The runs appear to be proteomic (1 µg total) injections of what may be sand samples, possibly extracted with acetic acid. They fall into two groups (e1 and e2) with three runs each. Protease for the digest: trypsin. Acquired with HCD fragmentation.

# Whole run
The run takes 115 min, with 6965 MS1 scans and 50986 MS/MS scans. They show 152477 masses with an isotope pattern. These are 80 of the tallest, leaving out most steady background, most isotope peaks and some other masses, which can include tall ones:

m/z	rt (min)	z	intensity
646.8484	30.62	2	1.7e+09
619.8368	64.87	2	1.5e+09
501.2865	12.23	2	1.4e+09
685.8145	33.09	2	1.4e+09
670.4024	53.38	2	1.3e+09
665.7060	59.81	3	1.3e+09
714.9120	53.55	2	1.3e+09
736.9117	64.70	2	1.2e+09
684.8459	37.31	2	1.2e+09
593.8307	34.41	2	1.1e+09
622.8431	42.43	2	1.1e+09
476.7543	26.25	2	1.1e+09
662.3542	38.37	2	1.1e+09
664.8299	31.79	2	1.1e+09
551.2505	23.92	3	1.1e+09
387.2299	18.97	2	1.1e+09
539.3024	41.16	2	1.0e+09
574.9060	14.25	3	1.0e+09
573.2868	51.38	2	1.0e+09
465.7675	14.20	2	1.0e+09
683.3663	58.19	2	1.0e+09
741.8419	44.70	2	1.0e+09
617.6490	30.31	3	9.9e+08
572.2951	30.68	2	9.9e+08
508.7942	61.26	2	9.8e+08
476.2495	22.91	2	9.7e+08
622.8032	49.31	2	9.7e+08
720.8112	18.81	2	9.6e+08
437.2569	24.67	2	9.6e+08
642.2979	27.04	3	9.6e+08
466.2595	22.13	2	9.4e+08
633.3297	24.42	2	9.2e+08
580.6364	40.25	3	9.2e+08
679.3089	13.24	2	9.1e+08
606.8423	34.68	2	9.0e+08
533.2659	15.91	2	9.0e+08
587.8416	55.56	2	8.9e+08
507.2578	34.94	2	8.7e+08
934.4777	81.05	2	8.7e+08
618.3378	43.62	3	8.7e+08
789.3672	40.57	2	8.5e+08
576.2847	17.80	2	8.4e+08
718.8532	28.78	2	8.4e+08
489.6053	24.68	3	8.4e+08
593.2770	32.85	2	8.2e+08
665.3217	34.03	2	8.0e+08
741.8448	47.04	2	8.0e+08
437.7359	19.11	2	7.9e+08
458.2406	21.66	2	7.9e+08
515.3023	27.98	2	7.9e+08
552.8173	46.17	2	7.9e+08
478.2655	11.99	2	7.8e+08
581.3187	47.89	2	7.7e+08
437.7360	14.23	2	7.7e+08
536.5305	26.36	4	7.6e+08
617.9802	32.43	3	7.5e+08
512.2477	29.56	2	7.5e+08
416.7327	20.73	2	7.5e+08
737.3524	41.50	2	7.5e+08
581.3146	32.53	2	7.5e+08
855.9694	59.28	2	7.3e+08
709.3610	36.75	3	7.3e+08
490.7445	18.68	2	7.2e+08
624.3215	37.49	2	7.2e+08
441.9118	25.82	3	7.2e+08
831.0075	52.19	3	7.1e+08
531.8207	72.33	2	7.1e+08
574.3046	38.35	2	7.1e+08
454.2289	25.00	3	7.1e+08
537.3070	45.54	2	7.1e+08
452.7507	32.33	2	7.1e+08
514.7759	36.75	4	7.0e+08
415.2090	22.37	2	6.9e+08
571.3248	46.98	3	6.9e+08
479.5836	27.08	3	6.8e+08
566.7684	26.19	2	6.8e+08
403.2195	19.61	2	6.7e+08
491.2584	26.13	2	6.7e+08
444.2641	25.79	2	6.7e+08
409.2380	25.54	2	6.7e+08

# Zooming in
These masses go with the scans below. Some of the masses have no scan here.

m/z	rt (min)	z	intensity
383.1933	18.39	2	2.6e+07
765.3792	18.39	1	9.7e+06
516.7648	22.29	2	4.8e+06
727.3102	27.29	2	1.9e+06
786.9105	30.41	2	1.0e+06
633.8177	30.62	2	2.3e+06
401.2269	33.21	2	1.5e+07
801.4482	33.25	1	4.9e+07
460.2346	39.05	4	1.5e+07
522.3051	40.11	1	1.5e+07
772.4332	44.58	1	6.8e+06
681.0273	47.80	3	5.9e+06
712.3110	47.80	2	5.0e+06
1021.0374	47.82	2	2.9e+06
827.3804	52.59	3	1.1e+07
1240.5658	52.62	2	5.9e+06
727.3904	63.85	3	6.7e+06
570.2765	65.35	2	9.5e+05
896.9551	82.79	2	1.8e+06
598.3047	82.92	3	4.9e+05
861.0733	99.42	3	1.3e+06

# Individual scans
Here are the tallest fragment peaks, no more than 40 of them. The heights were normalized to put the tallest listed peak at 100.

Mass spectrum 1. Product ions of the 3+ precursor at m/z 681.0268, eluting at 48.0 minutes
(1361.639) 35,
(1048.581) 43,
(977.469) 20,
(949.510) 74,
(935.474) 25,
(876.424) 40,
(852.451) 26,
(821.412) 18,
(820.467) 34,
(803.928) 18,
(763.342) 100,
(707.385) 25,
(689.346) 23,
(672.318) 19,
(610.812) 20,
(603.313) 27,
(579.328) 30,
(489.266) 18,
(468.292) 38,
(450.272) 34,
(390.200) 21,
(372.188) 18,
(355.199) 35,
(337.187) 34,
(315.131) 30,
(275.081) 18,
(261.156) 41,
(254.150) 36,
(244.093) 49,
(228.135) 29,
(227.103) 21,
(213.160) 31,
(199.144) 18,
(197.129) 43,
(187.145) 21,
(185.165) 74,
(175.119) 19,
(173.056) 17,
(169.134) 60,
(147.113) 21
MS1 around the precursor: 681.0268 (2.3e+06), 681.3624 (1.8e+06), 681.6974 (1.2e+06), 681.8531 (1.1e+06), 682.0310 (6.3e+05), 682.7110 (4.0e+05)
Fragment annotation:
147.113  y1
185.165  a2
213.160  b2
254.150  int(PVG)
261.156  y2
355.199  int(PVGT)
372.188  y3-H2O
390.200  y3
489.266  y4
603.313  y5
672.318  y12-H2O²⁺
763.342  y6
876.424  y7
977.469  y8
1361.639  y12
Likeliest peptide: IVPVGTLPEGTTIC[+57.0215]NVENK
Certainty: high

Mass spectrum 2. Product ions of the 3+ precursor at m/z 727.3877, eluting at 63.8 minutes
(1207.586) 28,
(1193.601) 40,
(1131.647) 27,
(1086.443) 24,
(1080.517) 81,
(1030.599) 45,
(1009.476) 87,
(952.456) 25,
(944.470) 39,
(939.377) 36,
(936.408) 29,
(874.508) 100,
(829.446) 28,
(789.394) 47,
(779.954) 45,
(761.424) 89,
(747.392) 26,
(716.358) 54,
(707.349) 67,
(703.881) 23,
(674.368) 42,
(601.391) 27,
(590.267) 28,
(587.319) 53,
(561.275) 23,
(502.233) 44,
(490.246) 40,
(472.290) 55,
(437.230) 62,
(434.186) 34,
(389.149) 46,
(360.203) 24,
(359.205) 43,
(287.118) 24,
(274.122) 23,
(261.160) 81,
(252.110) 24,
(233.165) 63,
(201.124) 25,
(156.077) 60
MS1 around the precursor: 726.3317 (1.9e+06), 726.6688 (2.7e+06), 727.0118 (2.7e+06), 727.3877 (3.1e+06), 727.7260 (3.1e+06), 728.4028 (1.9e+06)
Fragment annotation:
389.149  int(C[+57.0215]LD)
437.230  b3
502.233  int(IC[+57.0215]LD)
601.391  y5
747.392  b6
761.424  y6
874.508  y7
1030.599  y9
1131.647  y10
1207.586  b11
Likeliest peptide: IWHPNVSSQTGVIC[+57.0215]LDILK
Certainty: fairly high
Probable second peptide in the scan: GAEHGIDSDGFFDLEDLPSR/3 at m/z 726.33, with y3 359.205, y4 472.290, y5 587.319, y6 716.358, y7 829.446, b10 939.377, y8 944.470

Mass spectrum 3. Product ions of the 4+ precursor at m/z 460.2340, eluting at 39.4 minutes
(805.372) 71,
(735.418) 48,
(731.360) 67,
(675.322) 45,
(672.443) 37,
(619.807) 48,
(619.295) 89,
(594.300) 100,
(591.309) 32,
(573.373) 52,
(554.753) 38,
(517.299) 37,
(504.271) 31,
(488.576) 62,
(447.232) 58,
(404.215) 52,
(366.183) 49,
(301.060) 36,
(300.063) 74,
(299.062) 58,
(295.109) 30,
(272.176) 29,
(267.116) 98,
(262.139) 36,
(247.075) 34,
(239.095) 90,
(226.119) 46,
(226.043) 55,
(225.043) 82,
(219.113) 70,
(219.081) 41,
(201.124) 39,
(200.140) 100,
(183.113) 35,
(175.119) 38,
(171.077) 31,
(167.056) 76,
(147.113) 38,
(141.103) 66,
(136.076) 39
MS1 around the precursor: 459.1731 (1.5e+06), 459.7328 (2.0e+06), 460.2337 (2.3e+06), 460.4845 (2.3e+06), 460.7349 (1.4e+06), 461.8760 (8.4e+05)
Fragment annotation:
175.119  y1
200.140  a2
366.183  y6²⁺
447.232  y4
488.576  y12³⁺
554.753  y9-NH3²⁺
594.300  y5
619.807  y10²⁺
675.322  y11-NH3²⁺
731.360  y6
Likeliest peptide: NLFPQLQEHHFANSR
Certainty: fairly high

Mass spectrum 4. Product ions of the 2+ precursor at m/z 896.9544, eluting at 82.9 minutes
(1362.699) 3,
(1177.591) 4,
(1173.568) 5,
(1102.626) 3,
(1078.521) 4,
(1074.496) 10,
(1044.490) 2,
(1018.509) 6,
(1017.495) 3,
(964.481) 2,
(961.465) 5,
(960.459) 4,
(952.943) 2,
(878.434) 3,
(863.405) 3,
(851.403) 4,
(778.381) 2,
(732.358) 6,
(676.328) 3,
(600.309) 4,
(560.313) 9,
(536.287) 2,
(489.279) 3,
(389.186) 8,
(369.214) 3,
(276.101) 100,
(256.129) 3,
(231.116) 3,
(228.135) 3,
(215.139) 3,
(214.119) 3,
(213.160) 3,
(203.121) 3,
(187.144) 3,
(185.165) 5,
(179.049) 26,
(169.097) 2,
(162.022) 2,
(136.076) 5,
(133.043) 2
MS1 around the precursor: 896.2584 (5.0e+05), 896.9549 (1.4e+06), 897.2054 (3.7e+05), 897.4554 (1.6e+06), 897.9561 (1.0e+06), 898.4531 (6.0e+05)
Fragment annotation:
133.043  immonium C(cam)
136.076  immonium Y
179.049  y1
203.121  a2
214.119  int(NV)
228.135  int(LN)
231.116  b2
276.101  y2
389.186  b4
851.403  b8
964.481  b9
1078.521  b10
1177.591  b11
Likeliest peptide: VMSALGEYLNVNILPC[+57.0215]
Certainty: high

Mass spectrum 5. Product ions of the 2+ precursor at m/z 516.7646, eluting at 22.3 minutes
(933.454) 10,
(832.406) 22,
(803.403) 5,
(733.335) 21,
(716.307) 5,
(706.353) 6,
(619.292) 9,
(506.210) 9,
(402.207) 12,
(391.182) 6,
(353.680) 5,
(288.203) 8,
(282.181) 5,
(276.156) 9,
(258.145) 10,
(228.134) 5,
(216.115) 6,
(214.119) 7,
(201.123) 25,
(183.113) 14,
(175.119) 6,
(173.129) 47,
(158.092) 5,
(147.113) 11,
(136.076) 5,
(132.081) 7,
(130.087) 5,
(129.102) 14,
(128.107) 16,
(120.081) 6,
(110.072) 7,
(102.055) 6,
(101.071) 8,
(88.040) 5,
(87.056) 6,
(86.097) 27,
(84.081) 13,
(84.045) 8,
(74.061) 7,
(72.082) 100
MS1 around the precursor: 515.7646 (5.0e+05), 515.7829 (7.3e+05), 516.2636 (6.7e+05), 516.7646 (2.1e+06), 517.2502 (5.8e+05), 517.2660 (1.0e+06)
Fragment annotation:
72.082  immonium V
74.061  immonium T
84.045  immonium E-H2O
84.081  immonium K-NH3
86.097  immonium L/I
87.056  immonium N
88.040  immonium D
102.055  immonium E
129.102  y1-H2O
130.087  y1-NH3
147.113  y1
173.129  a2
183.113  b2-H2O
201.123  b2
214.119  int(VN)
228.134  int(NL)
258.145  y2-H2O
276.156  y2
282.181  b3-H2O
391.182  y3
506.210  y4
619.292  y5
716.307  y6-NH3
733.335  y6
832.406  y7
933.454  y8
Likeliest peptide: VTVNLDDEK
Certainty: high

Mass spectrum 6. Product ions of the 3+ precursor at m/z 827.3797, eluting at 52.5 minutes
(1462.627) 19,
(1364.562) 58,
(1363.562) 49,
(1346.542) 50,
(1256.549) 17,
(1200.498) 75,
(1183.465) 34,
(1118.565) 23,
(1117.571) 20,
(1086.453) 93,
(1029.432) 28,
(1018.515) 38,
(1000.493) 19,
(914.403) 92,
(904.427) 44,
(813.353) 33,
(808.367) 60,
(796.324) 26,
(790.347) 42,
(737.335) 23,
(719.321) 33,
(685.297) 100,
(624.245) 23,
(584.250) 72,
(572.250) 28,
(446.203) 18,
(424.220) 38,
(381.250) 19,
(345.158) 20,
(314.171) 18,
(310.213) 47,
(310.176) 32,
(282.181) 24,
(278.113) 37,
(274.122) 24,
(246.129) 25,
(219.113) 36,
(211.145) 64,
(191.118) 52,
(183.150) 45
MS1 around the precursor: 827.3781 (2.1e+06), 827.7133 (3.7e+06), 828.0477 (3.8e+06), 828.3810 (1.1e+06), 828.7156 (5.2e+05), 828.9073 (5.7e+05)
Fragment annotation:
183.150  int(PL-CO)
191.118  a2
211.145  int(PL)
219.113  b2
246.129  int(C[+57.0215]I-CO)
274.122  int(C[+57.0215]I)
278.113  int(YN)
282.181  int(IAP)
310.176  y2
310.213  int(PLV)
345.158  b4-H2O
381.250  int(APLV)
424.220  y3
446.203  b5-H2O
584.250  y4
624.245  b6
685.297  y5
719.321  b7-H2O
737.335  b7
796.324  y6-NH3
808.367  b8
813.353  y6
914.403  y7
1000.493  b10-H2O
1029.432  y8
1086.453  y9
1117.571  b11
1183.465  y10-NH3
1200.498  y10
1346.542  y11-NH3
1363.562  y11
1364.562  y11 13C
1462.627  y12
Likeliest peptide: AFSGTC[+57.0215]IAPLVYNGDTQTC[+57.0215]NYK
Certainty: high

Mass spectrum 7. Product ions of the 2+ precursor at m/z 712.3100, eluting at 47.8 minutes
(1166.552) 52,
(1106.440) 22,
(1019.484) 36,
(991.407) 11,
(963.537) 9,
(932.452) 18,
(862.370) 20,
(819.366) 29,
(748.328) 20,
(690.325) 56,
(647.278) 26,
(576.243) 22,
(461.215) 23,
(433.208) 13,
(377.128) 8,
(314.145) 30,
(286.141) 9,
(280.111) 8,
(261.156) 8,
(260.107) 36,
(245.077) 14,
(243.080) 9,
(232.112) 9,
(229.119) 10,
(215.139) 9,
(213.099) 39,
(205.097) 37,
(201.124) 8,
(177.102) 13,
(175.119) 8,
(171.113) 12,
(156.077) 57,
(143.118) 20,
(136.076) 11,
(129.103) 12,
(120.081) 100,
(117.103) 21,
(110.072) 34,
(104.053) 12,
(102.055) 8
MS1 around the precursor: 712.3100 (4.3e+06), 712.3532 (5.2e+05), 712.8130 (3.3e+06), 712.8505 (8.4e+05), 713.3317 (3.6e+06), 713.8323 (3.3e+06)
Fragment annotation:
102.055  immonium E
110.072  immonium H
120.081  immonium F
143.118  int(GL-CO)
156.077  y1
171.113  int(GL)
177.102  a2
201.124  int(LD-CO)
205.097  b2
213.099  y2
229.119  int(LD)
245.077  int(DE)
286.141  int(GLD)
314.145  y3
433.208  b4
461.215  y4
576.243  y5
647.278  y6
748.328  y7
862.370  y8
991.407  y9
1106.440  y10
Likeliest peptide: FGLDENTADFTGH
Certainty: high

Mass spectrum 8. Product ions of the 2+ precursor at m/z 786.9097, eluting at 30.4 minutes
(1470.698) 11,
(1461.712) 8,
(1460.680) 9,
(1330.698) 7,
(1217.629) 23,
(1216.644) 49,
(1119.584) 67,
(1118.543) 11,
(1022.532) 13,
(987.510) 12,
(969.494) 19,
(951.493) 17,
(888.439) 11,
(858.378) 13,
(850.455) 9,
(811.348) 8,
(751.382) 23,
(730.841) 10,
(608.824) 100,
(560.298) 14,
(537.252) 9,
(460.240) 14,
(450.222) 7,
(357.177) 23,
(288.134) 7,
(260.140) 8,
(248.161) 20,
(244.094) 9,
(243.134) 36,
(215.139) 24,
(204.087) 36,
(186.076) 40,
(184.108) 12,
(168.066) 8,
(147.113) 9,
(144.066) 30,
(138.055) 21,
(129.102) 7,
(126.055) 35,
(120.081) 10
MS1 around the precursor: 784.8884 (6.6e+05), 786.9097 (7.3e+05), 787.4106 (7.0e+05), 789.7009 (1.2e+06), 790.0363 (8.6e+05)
Fragment annotation:
129.102  y1-H2O
147.113  y1
215.139  a2
243.134  b2
244.094  int(EN)
248.161  y2
357.177  b3
450.222  y4
537.252  y5
560.298  y11²⁺
608.824  y12²⁺
751.382  y7
850.455  y8
951.493  y9
1022.532  y10
1119.584  y11
1216.644  y12
1330.698  y13
Likeliest peptide: IENPPATVTLSSDTK
Certainty: high

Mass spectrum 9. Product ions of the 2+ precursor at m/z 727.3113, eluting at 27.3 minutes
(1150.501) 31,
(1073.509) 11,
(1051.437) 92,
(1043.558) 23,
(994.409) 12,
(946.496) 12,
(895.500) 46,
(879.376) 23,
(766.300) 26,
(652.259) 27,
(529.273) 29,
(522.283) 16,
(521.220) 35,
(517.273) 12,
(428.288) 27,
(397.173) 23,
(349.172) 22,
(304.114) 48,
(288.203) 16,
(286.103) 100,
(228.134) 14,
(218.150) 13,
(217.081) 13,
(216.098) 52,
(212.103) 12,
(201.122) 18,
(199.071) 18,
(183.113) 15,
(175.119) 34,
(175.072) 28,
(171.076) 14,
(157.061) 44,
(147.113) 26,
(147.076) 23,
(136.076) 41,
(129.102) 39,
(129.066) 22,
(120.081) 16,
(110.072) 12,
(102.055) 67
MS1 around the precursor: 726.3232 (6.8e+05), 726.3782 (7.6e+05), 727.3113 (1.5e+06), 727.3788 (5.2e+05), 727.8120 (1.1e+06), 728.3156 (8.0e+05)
Fragment annotation:
102.055  immonium E
129.102  y1-H2O
147.076  a2
147.113  y1
157.061  b2-H2O
175.072  b2
199.071  int(SE-H2O)
217.081  int(SE)
228.134  int(LN)
286.103  b3-H2O
304.114  b3
349.172  y3
521.220  y5
652.259  y6
766.300  y7
879.376  y8
994.409  y9
1051.437  y10
1150.501  y11
Likeliest peptide: SSEVGDLNMGDSDK
Certainty: high

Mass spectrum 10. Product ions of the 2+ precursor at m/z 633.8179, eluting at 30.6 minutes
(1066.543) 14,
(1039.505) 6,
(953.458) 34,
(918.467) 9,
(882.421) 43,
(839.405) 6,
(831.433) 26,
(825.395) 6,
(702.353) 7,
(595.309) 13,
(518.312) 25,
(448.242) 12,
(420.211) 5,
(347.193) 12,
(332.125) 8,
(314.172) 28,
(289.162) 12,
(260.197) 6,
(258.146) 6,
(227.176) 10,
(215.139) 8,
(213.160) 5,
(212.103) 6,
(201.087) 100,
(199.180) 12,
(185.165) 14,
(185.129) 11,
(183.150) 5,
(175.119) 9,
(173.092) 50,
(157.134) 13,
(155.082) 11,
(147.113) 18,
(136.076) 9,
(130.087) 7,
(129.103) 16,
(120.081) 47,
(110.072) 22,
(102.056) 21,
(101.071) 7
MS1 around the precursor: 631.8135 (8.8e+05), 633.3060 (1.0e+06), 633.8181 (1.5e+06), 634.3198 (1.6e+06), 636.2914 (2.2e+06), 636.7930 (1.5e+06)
Fragment annotation:
102.056  immonium E
120.081  immonium F
129.103  y1-H2O
130.087  y1-NH3
147.113  y1
157.134  int(LA-CO)
173.092  a2
185.129  int(LA)
201.087  b2
258.146  y2-H2O
314.172  b3
347.193  y3
448.242  y4
595.309  y5
825.395  y7
882.421  y8
953.458  y9
1066.543  y10
Likeliest peptide: AELAGTEFTAEK
Certainty: high

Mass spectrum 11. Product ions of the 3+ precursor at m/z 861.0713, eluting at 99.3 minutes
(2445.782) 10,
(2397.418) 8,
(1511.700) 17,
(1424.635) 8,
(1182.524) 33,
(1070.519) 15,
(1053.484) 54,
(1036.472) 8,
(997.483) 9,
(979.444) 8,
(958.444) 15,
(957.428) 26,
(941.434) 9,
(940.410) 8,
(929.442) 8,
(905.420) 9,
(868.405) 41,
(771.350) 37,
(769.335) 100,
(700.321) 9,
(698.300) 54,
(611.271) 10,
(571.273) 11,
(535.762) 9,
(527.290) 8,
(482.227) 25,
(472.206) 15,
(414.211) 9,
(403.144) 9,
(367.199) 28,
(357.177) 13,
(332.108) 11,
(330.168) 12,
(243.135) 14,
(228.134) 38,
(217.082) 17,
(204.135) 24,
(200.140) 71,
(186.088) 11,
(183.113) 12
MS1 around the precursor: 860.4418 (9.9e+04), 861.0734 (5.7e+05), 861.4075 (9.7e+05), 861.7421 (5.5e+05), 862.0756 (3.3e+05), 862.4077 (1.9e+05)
Fragment annotation:
186.088  int(GQ)
200.140  a2
204.135  y2
217.082  int(SE)
228.134  b2
243.135  int(IE)
330.168  int(LSE)
332.108  int(SED)
357.177  b3
367.199  y3
403.144  int(ASED)
472.206  b4
482.227  y4
571.273  b5
611.271  y5
698.300  y6
700.321  b6
769.335  y7
771.350  b7
868.405  y8
929.442  a8
940.410  b8-NH3
941.434  y17²⁺
957.428  b8
979.444  y9-NH3
1036.472  y10-NH3
1053.484  y10
1070.519  b9
1182.524  y11
1424.635  y13
1511.700  y14
Likeliest peptide: NIEDVEAWLSELEGQVASEDYGK
Certainty: high

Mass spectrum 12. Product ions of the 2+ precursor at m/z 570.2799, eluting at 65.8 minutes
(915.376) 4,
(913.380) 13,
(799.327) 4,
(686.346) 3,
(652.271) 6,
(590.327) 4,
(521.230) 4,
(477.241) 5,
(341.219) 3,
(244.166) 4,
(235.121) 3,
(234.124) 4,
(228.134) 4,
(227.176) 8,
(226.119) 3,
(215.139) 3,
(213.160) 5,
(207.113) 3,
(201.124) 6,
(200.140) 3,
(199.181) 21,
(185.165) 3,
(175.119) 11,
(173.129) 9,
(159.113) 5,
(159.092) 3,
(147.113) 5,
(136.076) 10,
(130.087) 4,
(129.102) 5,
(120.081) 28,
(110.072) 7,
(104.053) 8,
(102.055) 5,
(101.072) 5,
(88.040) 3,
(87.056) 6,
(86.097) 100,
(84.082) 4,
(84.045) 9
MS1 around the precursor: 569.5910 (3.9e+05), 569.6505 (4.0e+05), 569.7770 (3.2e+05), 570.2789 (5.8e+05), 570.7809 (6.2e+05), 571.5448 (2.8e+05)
Fragment annotation:
86.097  immonium L/I
87.056  immonium N
104.053  immonium M
120.081  immonium F
159.092  immonium W
175.119  y1
199.181  a2
200.140  int(LN-CO)
227.176  b2
228.134  int(LN)
341.219  b3
521.230  y3
652.271  y4
913.380  y6
Likeliest peptide: LLNFMC[+57.0215]WR
Certainty: high

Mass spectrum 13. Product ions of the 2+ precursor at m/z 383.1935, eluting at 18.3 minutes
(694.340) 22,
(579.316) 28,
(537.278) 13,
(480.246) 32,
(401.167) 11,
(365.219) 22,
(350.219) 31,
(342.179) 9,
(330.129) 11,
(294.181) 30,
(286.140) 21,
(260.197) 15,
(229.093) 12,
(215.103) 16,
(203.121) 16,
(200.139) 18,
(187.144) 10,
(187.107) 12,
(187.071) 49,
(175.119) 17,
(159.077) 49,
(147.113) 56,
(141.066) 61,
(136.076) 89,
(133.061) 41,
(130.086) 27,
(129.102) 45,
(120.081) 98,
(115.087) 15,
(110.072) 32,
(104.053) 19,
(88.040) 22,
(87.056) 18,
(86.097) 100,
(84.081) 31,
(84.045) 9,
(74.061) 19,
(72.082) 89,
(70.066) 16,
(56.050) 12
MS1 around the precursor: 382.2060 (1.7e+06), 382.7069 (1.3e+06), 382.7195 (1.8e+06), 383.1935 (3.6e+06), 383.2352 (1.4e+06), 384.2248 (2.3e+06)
Fragment annotation:
72.082  immonium V
84.081  immonium K-NH3
88.040  immonium D
120.081  immonium F
129.102  y1-H2O
130.086  y1-NH3
147.113  y1
159.077  a2
187.071  b2
187.107  int(DV-CO)
215.103  int(DV)
286.140  b3
294.181  y2
330.129  int(DVD)
365.219  y3
401.167  b4
480.246  y4
579.316  y5
694.340  y6
Likeliest peptide: ADVDAFK
Certainty: high

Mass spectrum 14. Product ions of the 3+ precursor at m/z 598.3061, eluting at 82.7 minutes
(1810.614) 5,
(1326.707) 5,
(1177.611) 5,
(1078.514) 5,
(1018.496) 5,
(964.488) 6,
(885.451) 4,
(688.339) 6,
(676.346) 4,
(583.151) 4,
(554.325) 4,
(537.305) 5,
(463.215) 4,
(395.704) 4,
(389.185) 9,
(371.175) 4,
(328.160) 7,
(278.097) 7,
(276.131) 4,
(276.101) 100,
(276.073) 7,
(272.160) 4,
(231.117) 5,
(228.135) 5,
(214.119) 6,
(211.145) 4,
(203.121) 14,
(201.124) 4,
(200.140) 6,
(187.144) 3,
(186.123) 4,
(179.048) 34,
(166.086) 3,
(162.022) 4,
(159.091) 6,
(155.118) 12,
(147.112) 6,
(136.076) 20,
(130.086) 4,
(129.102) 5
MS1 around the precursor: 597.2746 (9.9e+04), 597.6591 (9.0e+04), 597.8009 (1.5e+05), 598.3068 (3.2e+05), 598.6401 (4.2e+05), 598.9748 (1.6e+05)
The same neutral mass as scan 4, at another charge and at about the same time. Shared peaks include scan 4's b2, b4, b9, b10, b11, y1 and y2.
Fragment annotation:
136.076  immonium Y
179.048  y1
186.123  int(NV-CO)
200.140  int(LN-CO)
203.121  a2
211.145  int(LP)
214.119  int(NV)
228.135  int(LN)
231.117  b2
272.160  int(SAL)
276.101  y2
328.160  int(NVN)
371.175  b4-H2O
389.185  b4
688.339  b7
964.488  b9
1078.514  b10
1177.611  b11
Likeliest peptide: VMSALGEYLNVNILPC[+57.0215]
Certainty: high

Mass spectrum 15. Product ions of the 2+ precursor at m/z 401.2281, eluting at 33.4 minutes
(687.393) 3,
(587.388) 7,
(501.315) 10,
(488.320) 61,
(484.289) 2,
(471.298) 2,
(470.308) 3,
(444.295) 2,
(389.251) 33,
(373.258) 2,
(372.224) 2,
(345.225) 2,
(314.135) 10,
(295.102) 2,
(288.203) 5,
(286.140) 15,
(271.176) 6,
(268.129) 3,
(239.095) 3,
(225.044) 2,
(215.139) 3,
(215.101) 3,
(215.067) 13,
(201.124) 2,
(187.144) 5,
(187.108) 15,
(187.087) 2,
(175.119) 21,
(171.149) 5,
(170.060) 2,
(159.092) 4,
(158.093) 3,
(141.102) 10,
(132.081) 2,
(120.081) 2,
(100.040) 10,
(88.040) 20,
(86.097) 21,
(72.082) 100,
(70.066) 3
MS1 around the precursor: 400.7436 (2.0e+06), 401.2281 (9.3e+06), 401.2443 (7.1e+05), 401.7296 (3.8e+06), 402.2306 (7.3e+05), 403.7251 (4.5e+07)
Fragment annotation:
72.082  immonium V
86.097  immonium L/I
88.040  immonium D
100.040  b1
158.093  y1-NH3
175.119  y1
187.108  int(DV-CO)
187.144  int(TI-CO)
201.124  int(VT)
215.067  b2
215.101  int(DV)
215.139  int(TI)
271.176  y2-NH3
286.140  a3
288.203  y2
314.135  b3
372.224  y3-NH3
389.251  y3
470.308  y4-H2O
471.298  y4-NH3
488.320  y4
587.388  y5
Likeliest peptide: [+42.0106]-GDVVTIR
Certainty: high

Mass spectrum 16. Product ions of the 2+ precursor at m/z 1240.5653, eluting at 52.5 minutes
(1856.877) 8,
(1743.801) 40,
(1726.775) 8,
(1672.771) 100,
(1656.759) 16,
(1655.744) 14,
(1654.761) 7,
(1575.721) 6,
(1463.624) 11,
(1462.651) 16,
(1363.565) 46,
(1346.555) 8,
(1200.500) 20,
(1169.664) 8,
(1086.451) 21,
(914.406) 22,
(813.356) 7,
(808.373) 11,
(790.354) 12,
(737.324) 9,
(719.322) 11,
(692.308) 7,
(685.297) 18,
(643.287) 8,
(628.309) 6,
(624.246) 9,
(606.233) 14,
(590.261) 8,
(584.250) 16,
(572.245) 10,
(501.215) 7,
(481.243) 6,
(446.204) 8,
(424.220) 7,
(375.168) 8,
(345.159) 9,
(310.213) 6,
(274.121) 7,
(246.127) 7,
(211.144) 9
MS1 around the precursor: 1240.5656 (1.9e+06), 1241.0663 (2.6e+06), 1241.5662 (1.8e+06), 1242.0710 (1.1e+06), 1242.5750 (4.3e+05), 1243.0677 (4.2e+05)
Same neutral mass as scan 6, in a different charge state and at about the same time. Shared peaks include scan 6's y4, y5, y6, y7, y9, y10, y11 and y12.
Fragment annotation:
211.144  int(PL)
246.127  int(C[+57.0215]I-CO)
274.121  int(C[+57.0215]I)
310.213  int(PLV)
345.159  b4-H2O
375.168  int(TC[+57.0215]I)
424.220  y3
446.204  b5-H2O
584.250  y4
606.233  b6-H2O
624.246  b6
685.297  y5
719.322  b7-H2O
737.324  b7
790.354  b8-H2O
808.373  b8
813.356  y6
914.406  y7
1086.451  y9
1200.500  y10
1346.555  y11-NH3
1363.565  y11
1462.651  y12
1575.721  y13
1654.761  y14-H2O
1655.744  y14-NH3
1656.759  y14-NH3 13C
1672.771  y14
1726.775  y15-NH3
1743.801  y15
1856.877  y16
Likeliest peptide: AFSGTC[+57.0215]IAPLVYNGDTQTC[+57.0215]NYK
Certainty: high

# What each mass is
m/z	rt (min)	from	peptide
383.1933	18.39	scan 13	ADVDAFK
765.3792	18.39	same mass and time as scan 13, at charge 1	ADVDAFK
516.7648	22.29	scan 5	VTVNLDDEK
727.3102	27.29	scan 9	SSEVGDLNMGDSDK
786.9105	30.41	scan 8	IENPPATVTLSSDTK
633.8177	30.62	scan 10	AELAGTEFTAEK
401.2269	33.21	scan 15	[+42.0106]-GDVVTIR
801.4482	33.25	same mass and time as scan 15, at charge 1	[+42.0106]-GDVVTIR
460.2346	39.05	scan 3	NLFPQLQEHHFANSR
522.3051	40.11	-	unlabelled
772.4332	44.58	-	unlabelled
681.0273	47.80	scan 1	IVPVGTLPEGTTIC[+57.0215]NVENK
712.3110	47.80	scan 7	FGLDENTADFTGH
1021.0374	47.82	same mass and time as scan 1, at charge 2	IVPVGTLPEGTTIC[+57.0215]NVENK
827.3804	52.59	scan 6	AFSGTC[+57.0215]IAPLVYNGDTQTC[+57.0215]NYK
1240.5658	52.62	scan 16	AFSGTC[+57.0215]IAPLVYNGDTQTC[+57.0215]NYK
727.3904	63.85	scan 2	IWHPNVSSQTGVIC[+57.0215]LDILK
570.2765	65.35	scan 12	LLNFMC[+57.0215]WR
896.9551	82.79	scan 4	VMSALGEYLNVNILPC[+57.0215]
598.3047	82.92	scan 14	VMSALGEYLNVNILPC[+57.0215]
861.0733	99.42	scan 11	NIEDVEAWLSELEGQVASEDYGK